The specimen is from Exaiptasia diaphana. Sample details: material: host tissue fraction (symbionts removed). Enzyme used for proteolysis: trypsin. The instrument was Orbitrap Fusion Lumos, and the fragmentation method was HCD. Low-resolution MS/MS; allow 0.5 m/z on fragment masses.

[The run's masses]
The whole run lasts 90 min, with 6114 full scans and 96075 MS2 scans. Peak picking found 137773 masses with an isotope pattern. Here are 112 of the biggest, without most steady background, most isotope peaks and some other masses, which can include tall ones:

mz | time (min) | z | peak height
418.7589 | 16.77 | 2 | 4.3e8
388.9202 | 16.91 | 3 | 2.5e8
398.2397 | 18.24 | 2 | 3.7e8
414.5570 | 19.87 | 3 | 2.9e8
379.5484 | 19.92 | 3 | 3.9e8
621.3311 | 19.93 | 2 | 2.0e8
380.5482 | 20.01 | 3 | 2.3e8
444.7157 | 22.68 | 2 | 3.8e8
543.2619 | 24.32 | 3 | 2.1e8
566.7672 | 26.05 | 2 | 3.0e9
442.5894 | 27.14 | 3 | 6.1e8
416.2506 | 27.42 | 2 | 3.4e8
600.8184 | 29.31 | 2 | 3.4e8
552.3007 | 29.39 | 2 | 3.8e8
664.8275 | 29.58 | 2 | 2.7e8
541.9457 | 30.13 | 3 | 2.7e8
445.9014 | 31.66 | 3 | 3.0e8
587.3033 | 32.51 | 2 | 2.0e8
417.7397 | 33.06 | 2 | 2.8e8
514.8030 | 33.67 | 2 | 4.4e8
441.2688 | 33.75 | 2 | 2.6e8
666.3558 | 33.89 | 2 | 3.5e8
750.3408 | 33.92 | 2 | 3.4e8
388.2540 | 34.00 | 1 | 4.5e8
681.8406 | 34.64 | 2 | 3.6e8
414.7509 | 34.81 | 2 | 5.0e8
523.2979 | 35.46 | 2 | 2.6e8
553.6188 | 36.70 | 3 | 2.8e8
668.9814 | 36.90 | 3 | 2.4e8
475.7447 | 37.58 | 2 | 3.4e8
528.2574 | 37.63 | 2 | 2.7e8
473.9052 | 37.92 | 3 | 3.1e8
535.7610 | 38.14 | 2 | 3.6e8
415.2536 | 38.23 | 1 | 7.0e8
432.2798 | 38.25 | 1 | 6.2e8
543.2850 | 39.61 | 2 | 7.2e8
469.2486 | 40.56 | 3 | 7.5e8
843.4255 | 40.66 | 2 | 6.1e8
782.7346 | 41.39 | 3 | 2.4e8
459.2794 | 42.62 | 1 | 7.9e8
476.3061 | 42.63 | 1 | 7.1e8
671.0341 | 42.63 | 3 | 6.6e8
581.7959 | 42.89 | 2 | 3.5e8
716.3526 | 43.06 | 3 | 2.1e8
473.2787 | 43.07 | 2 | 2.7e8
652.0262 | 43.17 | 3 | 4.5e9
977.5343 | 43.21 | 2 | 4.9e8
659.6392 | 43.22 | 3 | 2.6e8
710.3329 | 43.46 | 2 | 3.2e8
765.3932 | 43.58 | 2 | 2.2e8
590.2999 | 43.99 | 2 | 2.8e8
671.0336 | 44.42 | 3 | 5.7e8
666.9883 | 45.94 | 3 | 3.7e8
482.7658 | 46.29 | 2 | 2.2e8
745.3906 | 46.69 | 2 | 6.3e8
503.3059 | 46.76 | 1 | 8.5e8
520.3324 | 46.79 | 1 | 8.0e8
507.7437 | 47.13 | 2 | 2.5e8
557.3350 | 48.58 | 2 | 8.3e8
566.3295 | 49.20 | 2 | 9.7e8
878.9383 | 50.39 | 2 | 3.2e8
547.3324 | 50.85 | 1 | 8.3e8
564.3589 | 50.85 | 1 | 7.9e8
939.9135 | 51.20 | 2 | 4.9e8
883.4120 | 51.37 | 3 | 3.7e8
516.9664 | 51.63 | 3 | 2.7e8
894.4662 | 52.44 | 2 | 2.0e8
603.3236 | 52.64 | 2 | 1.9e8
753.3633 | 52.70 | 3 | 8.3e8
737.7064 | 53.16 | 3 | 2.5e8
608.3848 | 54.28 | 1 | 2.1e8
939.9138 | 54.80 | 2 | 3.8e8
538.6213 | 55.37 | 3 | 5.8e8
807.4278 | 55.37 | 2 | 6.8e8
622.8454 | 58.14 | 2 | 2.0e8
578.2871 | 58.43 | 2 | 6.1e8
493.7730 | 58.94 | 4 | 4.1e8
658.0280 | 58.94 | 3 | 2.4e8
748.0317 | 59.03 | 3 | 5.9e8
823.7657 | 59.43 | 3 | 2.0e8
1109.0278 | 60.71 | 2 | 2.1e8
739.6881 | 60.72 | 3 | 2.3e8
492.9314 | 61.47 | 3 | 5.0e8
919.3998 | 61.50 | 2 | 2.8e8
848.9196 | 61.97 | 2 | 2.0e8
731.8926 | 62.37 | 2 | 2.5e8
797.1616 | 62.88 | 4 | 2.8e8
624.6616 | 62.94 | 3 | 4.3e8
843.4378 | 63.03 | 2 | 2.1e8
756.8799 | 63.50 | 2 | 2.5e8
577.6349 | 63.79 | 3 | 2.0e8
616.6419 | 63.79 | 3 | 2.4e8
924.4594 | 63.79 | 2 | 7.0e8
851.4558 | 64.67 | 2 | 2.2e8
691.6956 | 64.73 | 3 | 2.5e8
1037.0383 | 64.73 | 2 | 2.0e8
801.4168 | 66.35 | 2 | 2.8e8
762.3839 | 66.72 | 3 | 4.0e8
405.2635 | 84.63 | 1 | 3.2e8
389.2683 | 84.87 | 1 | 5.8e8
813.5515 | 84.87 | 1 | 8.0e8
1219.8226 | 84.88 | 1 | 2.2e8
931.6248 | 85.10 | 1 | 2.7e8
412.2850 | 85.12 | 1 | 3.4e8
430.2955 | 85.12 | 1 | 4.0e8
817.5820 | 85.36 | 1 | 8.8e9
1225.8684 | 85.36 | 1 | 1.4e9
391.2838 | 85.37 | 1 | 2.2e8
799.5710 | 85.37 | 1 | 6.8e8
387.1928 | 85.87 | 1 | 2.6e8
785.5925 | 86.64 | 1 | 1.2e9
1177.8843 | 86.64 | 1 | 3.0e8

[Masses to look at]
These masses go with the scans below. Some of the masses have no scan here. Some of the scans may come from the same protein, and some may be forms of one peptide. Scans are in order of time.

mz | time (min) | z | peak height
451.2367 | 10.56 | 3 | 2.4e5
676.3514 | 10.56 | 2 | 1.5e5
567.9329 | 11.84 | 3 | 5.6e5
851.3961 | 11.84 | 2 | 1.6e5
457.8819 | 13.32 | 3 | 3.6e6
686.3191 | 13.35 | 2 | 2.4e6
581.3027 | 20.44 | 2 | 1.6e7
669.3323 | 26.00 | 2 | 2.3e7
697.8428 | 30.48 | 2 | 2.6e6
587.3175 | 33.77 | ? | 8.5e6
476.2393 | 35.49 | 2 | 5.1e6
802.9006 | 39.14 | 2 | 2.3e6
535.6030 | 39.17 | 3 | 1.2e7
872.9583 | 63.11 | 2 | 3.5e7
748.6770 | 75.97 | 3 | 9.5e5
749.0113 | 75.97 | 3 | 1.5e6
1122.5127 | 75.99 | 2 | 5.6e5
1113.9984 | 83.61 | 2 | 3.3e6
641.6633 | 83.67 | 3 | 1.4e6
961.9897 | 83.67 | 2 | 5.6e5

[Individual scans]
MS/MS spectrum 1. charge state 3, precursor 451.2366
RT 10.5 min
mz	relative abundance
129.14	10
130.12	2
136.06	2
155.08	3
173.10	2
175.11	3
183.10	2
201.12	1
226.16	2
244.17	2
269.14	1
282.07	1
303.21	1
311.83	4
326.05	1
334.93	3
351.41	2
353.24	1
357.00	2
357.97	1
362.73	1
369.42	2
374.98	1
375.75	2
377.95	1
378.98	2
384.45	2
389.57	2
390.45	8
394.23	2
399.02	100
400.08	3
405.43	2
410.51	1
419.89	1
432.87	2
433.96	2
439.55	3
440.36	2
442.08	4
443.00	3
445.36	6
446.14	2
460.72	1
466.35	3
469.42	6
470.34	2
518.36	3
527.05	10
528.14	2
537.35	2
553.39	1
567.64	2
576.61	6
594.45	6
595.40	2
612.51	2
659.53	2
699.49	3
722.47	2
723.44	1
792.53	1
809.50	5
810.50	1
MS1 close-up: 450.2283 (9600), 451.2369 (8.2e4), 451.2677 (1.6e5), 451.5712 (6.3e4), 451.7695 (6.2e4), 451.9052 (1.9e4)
Ranking: {"EAVDKSQGAYKR": "99%"}
From: 14-3-3 domain-containing protein (A0A913XG26)
Fragment annotation: {"imm Y": 136.06, "a2": 173.10, "y1": 175.11, "b8-H2O++": 399.02, "y7++": 405.43, "y3": 466.35, "y8++": 469.42, "y9++": 527.05, "y4": 537.35, "y5": 594.45, "y5 M+1": 595.40, "y6": 722.47, "y6 M+1": 723.44, "y7": 809.50, "y7 M+1": 810.50}

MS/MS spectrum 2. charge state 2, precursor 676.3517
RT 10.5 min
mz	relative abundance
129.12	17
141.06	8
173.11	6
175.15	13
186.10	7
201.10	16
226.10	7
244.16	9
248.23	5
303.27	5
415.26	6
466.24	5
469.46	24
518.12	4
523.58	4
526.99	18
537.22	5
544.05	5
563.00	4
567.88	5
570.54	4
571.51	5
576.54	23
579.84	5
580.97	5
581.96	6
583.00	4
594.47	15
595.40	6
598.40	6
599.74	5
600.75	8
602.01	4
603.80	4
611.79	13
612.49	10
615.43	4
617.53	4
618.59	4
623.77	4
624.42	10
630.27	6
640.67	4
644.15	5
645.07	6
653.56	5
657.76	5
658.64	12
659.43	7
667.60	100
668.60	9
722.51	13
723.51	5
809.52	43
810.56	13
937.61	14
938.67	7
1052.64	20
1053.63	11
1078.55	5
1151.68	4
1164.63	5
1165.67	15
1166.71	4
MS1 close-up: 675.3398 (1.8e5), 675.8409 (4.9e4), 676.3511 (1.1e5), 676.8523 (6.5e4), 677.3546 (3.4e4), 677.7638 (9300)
The same neutral mass as scan 1, in a different charge state and at about the same time. Recurring here: scan 1's y1, y3, y5, y6, y7, y8++ and y9++.
Ranking: {"EAVDKSQGAYKR": "99%"}
From: 14-3-3 domain-containing protein (A0A913XG26)
Fragment annotation: {"a2": 173.11, "y1": 175.15, "b2": 201.10, "y2": 303.27, "b4": 415.26, "y3": 466.24, "y8++": 469.46, "y9++": 526.99, "y10++": 576.54, "y5": 594.47, "y5 M+1": 595.40, "y11++": 611.79, "b6": 630.27, "precursor-H2O++": 667.60, "y6": 722.51, "y6 M+1": 723.51, "y7": 809.52, "y7 M+1": 810.56, "y8": 937.61, "y8 M+1": 938.67, "y9": 1052.64, "y9 M+1": 1053.63, "y10": 1151.68}

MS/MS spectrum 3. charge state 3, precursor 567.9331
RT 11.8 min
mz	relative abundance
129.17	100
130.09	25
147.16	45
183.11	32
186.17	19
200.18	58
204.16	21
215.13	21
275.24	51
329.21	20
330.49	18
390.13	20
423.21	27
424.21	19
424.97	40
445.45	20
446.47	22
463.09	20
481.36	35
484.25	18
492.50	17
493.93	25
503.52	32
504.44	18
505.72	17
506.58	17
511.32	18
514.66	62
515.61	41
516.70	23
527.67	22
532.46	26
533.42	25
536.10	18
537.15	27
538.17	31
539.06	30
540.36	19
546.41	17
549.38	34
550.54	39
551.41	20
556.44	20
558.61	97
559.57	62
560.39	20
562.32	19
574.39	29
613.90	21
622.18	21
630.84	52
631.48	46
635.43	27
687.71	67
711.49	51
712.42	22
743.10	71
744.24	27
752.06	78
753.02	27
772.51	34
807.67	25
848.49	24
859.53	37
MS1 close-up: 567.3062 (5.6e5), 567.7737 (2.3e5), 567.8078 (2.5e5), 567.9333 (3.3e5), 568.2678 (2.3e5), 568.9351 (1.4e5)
Ranking: {"AQEIC[+57.0215]NDVHASKSDK": "99%"}
From: 14-3-3 domain-containing protein (A0A913XG26)
Fragment annotation: {"y1-H2O": 129.17, "y1": 147.16, "b2": 200.18, "b3": 329.21, "y9++": 493.93, "y5-H2O": 546.41, "precursor-H2O+++": 562.32, "y11++": 630.84, "y6": 635.43, "y12++": 687.71, "y13++": 752.06, "y7": 772.51}

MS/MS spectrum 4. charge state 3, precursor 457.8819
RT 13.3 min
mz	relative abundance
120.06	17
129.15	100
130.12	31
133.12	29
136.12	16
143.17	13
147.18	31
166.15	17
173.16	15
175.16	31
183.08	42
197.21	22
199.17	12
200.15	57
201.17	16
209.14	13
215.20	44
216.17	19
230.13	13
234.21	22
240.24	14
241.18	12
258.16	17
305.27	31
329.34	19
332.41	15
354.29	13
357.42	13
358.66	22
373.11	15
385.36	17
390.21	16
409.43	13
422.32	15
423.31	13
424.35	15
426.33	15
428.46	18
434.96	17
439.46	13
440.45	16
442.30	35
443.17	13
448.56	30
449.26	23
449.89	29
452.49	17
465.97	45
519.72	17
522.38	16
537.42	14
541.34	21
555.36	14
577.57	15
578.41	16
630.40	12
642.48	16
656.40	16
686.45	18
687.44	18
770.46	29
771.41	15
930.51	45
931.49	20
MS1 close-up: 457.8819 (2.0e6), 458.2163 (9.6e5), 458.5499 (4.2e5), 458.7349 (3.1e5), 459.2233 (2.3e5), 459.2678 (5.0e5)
Relative to scan 3, this peptide measures about 330.15 Da lighter. Shared peaks include scan 3's b2 and y1. Shifted by that mass, divided by the ion's charge: scan 3's y6 to 305.27 (y3 here), y12++ to 522.38 (y9++ here).
Ranking: {"AQEIC[+57.0215]NDVHASK": "99%"}
From: 14-3-3 domain-containing protein (A0A913XG26)
Fragment annotation: {"y1-H2O": 129.15, "y1": 147.18, "b2": 200.15, "y2": 234.21, "y3": 305.27, "b6++": 358.66, "b4-H2O or y4-H2O": 424.35, "y4 or b4": 442.30, "y8++ or b8++": 465.97, "y9++": 522.38, "y5": 541.34, "y6": 656.40, "y7": 770.46, "y7 M+1": 771.41, "y8 or b8": 930.51}

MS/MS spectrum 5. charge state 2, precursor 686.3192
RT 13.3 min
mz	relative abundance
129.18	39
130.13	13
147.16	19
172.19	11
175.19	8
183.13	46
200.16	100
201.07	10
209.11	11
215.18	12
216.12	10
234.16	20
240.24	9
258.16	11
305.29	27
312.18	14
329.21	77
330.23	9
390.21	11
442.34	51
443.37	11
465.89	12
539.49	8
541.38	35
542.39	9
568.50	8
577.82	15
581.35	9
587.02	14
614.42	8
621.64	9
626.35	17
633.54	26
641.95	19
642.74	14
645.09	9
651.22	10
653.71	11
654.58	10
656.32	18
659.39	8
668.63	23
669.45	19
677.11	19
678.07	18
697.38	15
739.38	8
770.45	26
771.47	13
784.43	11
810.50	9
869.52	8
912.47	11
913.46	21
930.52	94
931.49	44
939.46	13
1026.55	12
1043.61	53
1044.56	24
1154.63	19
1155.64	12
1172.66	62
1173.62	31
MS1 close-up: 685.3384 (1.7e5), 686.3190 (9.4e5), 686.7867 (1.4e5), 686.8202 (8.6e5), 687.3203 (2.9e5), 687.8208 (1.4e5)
Same neutral mass as scan 4, in a different charge state and at about the same time. Recurring here: scan 4's b2, y1, y2, y3, y5, y6 and y7.
Ranking: {"AQEIC[+57.0215]NDVHASK": "99%"}
From: 14-3-3 domain-containing protein (A0A913XG26)
Fragment annotation: {"y1-H2O": 129.18, "y1": 147.16, "a2": 172.19, "b2-NH3": 183.13, "b2": 200.16, "y2": 234.16, "y3": 305.29, "b3-NH3": 312.18, "b3": 329.21, "y4 or b4": 442.34, "y8++": 465.89, "y5": 541.38, "y5 M+1": 542.39, "y10++": 587.02, "y6": 656.32, "y7": 770.45, "y7 M+1": 771.47, "b8-H2O or y8-H2O": 912.47, "b8-NH3 or y8-NH3": 913.46, "y8": 930.52, "y8 M+1": 931.49, "y9-NH3": 1026.55, "y9": 1043.61, "y9 M+1": 1044.56, "y10-H2O": 1154.63, "y10": 1172.66, "y10 M+1": 1173.62}

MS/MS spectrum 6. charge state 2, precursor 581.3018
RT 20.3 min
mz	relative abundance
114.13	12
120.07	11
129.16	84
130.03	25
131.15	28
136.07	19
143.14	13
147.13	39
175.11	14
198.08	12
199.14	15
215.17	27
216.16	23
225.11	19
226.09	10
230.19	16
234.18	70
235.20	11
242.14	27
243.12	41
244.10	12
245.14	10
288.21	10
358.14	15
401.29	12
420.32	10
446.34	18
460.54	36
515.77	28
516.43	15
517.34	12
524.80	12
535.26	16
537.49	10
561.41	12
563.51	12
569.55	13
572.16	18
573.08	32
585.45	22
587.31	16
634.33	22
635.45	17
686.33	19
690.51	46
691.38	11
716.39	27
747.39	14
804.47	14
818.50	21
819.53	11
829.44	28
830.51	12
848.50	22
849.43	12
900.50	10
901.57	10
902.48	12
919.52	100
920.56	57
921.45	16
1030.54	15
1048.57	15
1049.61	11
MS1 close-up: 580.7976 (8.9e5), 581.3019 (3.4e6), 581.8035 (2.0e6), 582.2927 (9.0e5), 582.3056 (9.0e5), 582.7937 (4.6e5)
Ranking: {"[+42.0106]-AETKEDLVSK": "99%"}
From: 14-3-3 domain-containing protein (A0A913XG26)
Fragment annotation: {"b1": 114.13, "y1-H2O": 129.16, "y1": 147.13, "a2": 215.17, "b2-H2O": 225.11, "y2": 234.18, "b2": 243.12, "y4": 446.34, "y8++": 460.54, "y9++": 524.80, "y5": 561.41, "y6": 690.51, "y6 M+1": 691.38, "b6": 716.39, "y7": 818.50, "y7 M+1": 819.53, "b7": 829.44, "b7 M+1": 830.51, "a8": 900.50, "y8-NH3": 902.48, "y8": 919.52, "y8 M+1": 920.56, "y9-H2O": 1030.54, "y9": 1048.57, "y9 M+1": 1049.61}

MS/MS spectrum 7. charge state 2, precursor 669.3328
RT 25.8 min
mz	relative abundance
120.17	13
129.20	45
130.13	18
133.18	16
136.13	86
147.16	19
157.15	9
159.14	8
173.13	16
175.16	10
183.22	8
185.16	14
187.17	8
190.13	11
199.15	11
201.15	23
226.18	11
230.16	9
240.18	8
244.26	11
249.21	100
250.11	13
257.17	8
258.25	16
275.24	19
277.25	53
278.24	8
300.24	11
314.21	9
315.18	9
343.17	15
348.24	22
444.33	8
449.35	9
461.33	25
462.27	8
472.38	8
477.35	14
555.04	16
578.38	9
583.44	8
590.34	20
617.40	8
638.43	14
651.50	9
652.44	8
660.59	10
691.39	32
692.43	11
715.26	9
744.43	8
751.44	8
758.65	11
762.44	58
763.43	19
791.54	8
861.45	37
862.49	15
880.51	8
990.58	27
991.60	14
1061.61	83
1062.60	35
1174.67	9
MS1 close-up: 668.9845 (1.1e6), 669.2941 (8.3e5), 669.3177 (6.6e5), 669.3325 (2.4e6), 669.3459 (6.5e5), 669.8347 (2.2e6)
Ranking: {"YLAEVATEGEQK": "99%"}
From: 14-3-3 domain-containing protein (A0A913XG26)
Fragment annotation: {"y1-H2O": 129.20, "y1": 147.16, "a2": 249.21, "y2-H2O": 257.17, "y2-NH3": 258.25, "y2": 275.24, "b2": 277.25, "b3": 348.24, "a4": 449.35, "y4": 461.33, "y4 M+1": 462.27, "b4": 477.35, "y5": 590.34, "precursor-H2O++": 660.59, "y6": 691.39, "y6 M+1": 692.43, "y7-H2O": 744.43, "y7": 762.44, "y7 M+1": 763.43, "y8": 861.45, "y8 M+1": 862.49, "y9": 990.58, "y9 M+1": 991.60, "y10": 1061.61, "y10 M+1": 1062.60, "y11": 1174.67}

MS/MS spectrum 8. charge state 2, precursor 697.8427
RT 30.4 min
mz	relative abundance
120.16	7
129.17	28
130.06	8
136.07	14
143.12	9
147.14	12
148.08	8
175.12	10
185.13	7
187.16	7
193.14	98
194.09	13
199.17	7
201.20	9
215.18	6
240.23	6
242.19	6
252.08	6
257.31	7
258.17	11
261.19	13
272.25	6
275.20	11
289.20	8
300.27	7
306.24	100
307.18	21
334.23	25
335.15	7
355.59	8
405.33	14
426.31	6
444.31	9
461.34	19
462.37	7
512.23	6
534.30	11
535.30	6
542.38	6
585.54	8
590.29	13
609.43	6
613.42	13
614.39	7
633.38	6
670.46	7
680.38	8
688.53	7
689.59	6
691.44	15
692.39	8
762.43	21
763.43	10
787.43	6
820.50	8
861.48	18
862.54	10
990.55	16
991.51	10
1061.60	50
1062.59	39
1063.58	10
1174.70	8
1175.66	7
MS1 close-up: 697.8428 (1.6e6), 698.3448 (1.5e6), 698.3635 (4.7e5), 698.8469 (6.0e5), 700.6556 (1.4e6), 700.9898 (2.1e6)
Against scan 7, the neutral mass is about 57.02 Da heavier. The peaks in common include that scan's y4, y5, y6, y7, y8, y9, y10 and y11. Moved by the same mass: that scan's b2 to 334.23, b3 to 405.33, b4 to 534.30.
Ranking: {"[+57.0215]-YLAEVATEGEQK": "80%"}
From: 14-3-3 domain-containing protein (A0A913XG26), if the peptide is right
Fragment annotation: {"y1-H2O": 129.17, "imm Y": 136.07, "y1": 147.14, "a1": 193.14, "y2-H2O": 257.31, "y2-NH3": 258.17, "y2": 275.20, "a2": 306.24, "b2": 334.23, "b3": 405.33, "y4-NH3": 444.31, "y4": 461.34, "y4 M+1": 462.37, "b4": 534.30, "y5": 590.29, "b5": 633.38, "y6": 691.44, "y6 M+1": 692.39, "y7": 762.43, "y7 M+1": 763.43, "b7-H2O": 787.43, "y8": 861.48, "y8 M+1": 862.54, "y9": 990.55, "y10": 1061.60, "y10 M+1": 1062.59, "y11": 1174.70, "y11 M+1": 1175.66}

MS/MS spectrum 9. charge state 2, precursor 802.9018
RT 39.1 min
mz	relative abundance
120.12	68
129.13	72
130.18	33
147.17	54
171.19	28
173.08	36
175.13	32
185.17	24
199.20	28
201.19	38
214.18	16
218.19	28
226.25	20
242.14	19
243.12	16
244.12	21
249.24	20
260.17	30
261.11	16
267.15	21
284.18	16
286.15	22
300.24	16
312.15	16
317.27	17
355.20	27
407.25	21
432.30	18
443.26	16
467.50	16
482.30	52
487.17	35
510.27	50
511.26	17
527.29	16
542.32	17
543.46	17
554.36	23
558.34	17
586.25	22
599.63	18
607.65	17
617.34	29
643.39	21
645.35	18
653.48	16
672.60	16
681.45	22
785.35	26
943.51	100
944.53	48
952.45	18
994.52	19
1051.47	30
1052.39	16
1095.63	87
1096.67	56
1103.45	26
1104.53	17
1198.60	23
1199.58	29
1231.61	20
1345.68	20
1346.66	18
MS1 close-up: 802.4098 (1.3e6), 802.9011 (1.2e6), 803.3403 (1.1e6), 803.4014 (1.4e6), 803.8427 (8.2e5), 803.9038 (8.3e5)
Ranking: {"DKEHPESEVFFLK": "99%"}
From: 14-3-3 domain-containing protein (A0A913XG26)
Fragment annotation: {"imm F": 120.12, "y1-H2O": 129.13, "y1": 147.17, "b2-H2O": 226.25, "y2-H2O": 242.14, "b2": 244.12, "y2": 260.17, "b3-H2O": 355.20, "y3": 407.25, "a4": 482.30, "b4": 510.27, "b4 M+1": 511.26, "y4": 554.36, "y5": 653.48, "y11++": 681.45, "b8": 952.45, "b9": 1051.47, "b9 M+1": 1052.39, "y9": 1095.63, "y9 M+1": 1096.67, "b10": 1198.60, "b11": 1345.68, "b11 M+1": 1346.66}

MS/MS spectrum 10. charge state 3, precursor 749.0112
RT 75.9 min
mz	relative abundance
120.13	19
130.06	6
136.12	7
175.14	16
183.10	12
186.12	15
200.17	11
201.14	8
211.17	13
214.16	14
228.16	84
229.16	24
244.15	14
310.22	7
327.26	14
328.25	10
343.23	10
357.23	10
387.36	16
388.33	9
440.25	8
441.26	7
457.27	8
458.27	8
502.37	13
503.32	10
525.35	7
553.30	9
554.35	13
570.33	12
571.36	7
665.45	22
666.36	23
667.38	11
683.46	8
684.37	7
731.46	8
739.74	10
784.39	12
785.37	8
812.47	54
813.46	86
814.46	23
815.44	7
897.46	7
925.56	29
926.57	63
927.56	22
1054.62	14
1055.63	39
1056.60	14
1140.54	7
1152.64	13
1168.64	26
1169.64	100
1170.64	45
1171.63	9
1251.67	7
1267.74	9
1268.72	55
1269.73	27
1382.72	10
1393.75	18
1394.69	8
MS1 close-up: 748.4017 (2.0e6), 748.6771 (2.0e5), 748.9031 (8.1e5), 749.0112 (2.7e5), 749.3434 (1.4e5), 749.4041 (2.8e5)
Ranking: {"QAFDDALTELDQLTEDEYK with an M+1 precursor": "90%"}
From: 14-3-3 domain-containing protein (A0A913XG26)
Fragment annotation: {"imm F": 120.13, "y1-NH3": 130.06, "imm Y": 136.12, "b2-NH3": 183.10, "b2": 200.17, "y2": 310.22, "y4": 554.35, "b12-H2O++ or y5-H2O": 665.45, "y6": 784.39, "y6 M+1": 785.37, "y7": 897.46, "y9": 1140.54, "y11": 1382.72}

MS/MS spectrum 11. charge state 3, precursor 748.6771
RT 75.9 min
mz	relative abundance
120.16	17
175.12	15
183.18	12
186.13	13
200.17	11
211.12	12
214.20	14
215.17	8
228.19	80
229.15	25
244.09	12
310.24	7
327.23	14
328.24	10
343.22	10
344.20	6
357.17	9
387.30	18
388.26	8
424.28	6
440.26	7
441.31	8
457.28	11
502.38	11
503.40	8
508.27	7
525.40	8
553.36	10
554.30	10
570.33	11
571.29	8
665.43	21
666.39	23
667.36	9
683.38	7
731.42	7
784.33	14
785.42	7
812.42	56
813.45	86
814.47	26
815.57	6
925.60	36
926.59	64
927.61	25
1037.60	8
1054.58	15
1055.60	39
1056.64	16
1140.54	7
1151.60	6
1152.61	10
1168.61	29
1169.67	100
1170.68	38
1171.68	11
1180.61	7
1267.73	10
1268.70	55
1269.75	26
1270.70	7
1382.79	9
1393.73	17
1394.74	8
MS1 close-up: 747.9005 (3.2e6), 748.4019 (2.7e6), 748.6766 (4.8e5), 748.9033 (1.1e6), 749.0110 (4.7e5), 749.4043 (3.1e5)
Ranking: {"QAFDDALTELDQLTEDEYK": "90%"}
From: 14-3-3 domain-containing protein (A0A913XG26)
Fragment annotation: {"imm F": 120.16, "b2-NH3": 183.18, "b2": 200.17, "y2": 310.24, "b12-H2O++ or y5-H2O": 665.43, "y5": 683.38, "y6": 784.33, "y6 M+1": 785.42, "y9": 1140.54, "y11": 1382.79}

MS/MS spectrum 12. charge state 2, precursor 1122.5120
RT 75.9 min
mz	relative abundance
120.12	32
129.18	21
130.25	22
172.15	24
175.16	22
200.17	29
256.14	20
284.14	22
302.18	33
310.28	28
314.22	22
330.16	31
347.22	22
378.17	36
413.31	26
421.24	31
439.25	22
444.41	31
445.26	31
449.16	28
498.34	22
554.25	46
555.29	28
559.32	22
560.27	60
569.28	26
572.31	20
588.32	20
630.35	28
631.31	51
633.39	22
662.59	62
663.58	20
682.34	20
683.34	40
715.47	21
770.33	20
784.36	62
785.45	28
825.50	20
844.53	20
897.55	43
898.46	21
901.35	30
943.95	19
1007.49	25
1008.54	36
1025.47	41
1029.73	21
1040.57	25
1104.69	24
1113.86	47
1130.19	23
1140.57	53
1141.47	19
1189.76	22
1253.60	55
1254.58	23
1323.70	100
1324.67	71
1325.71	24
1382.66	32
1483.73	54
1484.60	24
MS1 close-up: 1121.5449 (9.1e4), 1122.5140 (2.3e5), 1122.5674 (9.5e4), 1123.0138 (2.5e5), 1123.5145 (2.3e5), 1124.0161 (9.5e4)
The same neutral mass as scan 11, in a different charge state and at about the same time. Shared peaks include scan 11's b2, y2, y5, y6, y9 and y11.
Ranking: {"QAFDDALTELDQLTEDEYK": "99%"}
From: 14-3-3 domain-containing protein (A0A913XG26)
Fragment annotation: {"imm F": 120.12, "y1-H2O": 129.18, "a2": 172.15, "b2": 200.17, "y2": 310.28, "b3-NH3": 330.16, "b3": 347.22, "y3-H2O": 421.24, "y3": 439.25, "y4": 554.25, "b5-H2O": 559.32, "b5-NH3": 560.27, "b6-H2O": 630.35, "b6-NH3": 631.31, "y5": 683.34, "y6": 784.36, "y6 M+1": 785.45, "y14-H2O++": 825.50, "b8-H2O": 844.53, "y7": 897.55, "y7 M+1": 898.46, "y8-H2O": 1007.49, "y8-NH3": 1008.54, "y8": 1025.47, "b10": 1104.69, "precursor-H2O++": 1113.86, "y9": 1140.57, "y9 M+1": 1141.47, "y10": 1253.60, "y10 M+1": 1254.58, "y11": 1382.66, "y12": 1483.73, "y12 M+1": 1484.60}

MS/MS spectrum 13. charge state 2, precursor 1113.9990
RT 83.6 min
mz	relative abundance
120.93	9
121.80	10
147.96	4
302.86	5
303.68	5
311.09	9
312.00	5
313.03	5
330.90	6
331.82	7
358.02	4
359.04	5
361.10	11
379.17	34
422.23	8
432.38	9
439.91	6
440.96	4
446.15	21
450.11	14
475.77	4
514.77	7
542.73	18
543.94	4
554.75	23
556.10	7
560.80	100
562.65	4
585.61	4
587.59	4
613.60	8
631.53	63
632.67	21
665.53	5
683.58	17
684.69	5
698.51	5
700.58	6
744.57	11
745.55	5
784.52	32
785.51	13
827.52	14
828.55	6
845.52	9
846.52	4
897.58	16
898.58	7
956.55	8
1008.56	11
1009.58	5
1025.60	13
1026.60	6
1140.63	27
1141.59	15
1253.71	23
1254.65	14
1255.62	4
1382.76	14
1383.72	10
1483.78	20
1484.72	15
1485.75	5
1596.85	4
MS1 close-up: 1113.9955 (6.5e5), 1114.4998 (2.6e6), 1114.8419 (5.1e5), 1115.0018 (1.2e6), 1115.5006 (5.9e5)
Against scan 12, this peptide measures about 17.03 Da lighter. The peaks in common include scan 12's y6, y7, y8, y9, y10, y11 and y12.
Ranking: {"[-17.0265]-QAFDDALTELDQLTEDEYK": "99%"}
From: 14-3-3 domain-containing protein (A0A913XG26)
Fragment annotation: {"y3-NH3": 422.23, "b6": 631.53, "b6 M+1": 632.67, "y5-H2O": 665.53, "b7": 744.57, "b7 M+1": 745.55, "y6": 784.52, "y6 M+1": 785.51, "b8-H2O": 827.52, "b8": 845.52, "b8 M+1": 846.52, "y7": 897.58, "y7 M+1": 898.58, "b9-H2O": 956.55, "y8-NH3": 1008.56, "y8-NH3 M+1": 1009.58, "y8": 1025.60, "y8 M+1": 1026.60, "y9": 1140.63, "y9 M+1": 1141.59, "y10": 1253.71, "y10 M+1": 1254.65, "y11": 1382.76, "y11 M+1": 1383.72, "y12": 1483.78, "y12 M+1": 1484.72, "y13": 1596.85}

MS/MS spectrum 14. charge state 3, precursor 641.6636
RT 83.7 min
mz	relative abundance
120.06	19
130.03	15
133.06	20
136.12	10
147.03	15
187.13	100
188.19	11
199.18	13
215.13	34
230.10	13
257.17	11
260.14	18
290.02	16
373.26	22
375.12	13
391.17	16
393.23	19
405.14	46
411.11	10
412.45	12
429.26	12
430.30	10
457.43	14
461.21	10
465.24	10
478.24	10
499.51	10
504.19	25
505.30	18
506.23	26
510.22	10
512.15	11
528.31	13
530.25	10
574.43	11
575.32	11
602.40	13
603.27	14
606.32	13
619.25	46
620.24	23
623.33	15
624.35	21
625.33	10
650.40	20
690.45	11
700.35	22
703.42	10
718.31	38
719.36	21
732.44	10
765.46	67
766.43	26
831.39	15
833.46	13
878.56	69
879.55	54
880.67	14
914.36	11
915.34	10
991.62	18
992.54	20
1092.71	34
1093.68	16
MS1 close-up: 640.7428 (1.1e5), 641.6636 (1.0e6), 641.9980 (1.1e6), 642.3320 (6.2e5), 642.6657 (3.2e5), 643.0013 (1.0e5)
Ranking: {"DVC[+57.0215]EDVLTLLDNYLIK": "99%"}
From: 14-3-3 domain-containing protein (A0A913XG26)
Fragment annotation: {"imm Y": 136.12, "y1": 147.03, "a2": 187.13, "b2": 215.13, "y2": 260.14, "y3": 373.26, "b3": 375.12, "b4": 504.19, "b5": 619.25, "b5 M+1": 620.24, "y5": 650.40, "b6": 718.31, "b6 M+1": 719.36, "y6": 765.46, "y6 M+1": 766.43, "b7": 831.39, "y7": 878.56, "y8": 991.62, "y9": 1092.71, "y9 M+1": 1093.68}

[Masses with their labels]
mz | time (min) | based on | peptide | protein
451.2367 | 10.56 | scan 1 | EAVDKSQGAYKR | 14-3-3 domain-containing protein (A0A913XG26)
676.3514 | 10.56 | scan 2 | EAVDKSQGAYKR | 14-3-3 domain-containing protein (A0A913XG26)
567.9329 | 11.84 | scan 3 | AQEIC[+57.0215]NDVHASKSDK | 14-3-3 domain-containing protein (A0A913XG26)
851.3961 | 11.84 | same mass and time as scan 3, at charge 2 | AQEIC[+57.0215]NDVHASKSDK | 14-3-3 domain-containing protein (A0A913XG26)
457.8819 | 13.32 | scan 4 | AQEIC[+57.0215]NDVHASK | 14-3-3 domain-containing protein (A0A913XG26)
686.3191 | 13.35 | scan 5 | AQEIC[+57.0215]NDVHASK | 14-3-3 domain-containing protein (A0A913XG26)
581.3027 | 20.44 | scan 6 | [+42.0106]-AETKEDLVSK | 14-3-3 domain-containing protein (A0A913XG26)
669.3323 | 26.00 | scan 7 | YLAEVATEGEQK | 14-3-3 domain-containing protein (A0A913XG26)
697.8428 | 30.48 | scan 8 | [+57.0215]-YLAEVATEGEQK (uncertain) | 14-3-3 domain-containing protein (A0A913XG26), if the peptide is right
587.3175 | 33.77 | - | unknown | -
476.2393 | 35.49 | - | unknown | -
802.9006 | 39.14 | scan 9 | DKEHPESEVFFLK | 14-3-3 domain-containing protein (A0A913XG26)
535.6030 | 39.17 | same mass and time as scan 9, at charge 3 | DKEHPESEVFFLK | 14-3-3 domain-containing protein (A0A913XG26)
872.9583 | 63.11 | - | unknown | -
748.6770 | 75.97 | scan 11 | QAFDDALTELDQLTEDEYK | 14-3-3 domain-containing protein (A0A913XG26)
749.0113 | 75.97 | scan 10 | QAFDDALTELDQLTEDEYK with an M+1 precursor | 14-3-3 domain-containing protein (A0A913XG26)
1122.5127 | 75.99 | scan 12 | QAFDDALTELDQLTEDEYK | 14-3-3 domain-containing protein (A0A913XG26)
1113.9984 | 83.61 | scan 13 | [-17.0265]-QAFDDALTELDQLTEDEYK | 14-3-3 domain-containing protein (A0A913XG26)
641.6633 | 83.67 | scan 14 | DVC[+57.0215]EDVLTLLDNYLIK | 14-3-3 domain-containing protein (A0A913XG26)
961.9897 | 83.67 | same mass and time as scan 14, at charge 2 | DVC[+57.0215]EDVLTLLDNYLIK | 14-3-3 domain-containing protein (A0A913XG26)

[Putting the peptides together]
- Scans 1, 2, 3, 4, 5, 6, 7, 9, 10, 11, 12, 13 and 14: 8 peptides of 14-3-3 domain-containing protein (A0A913XG26). These scans cover residues 2-11, 93-108, 113-125, 133-171 and 206-224 of its 250 residues. Scan 8 may belong here too.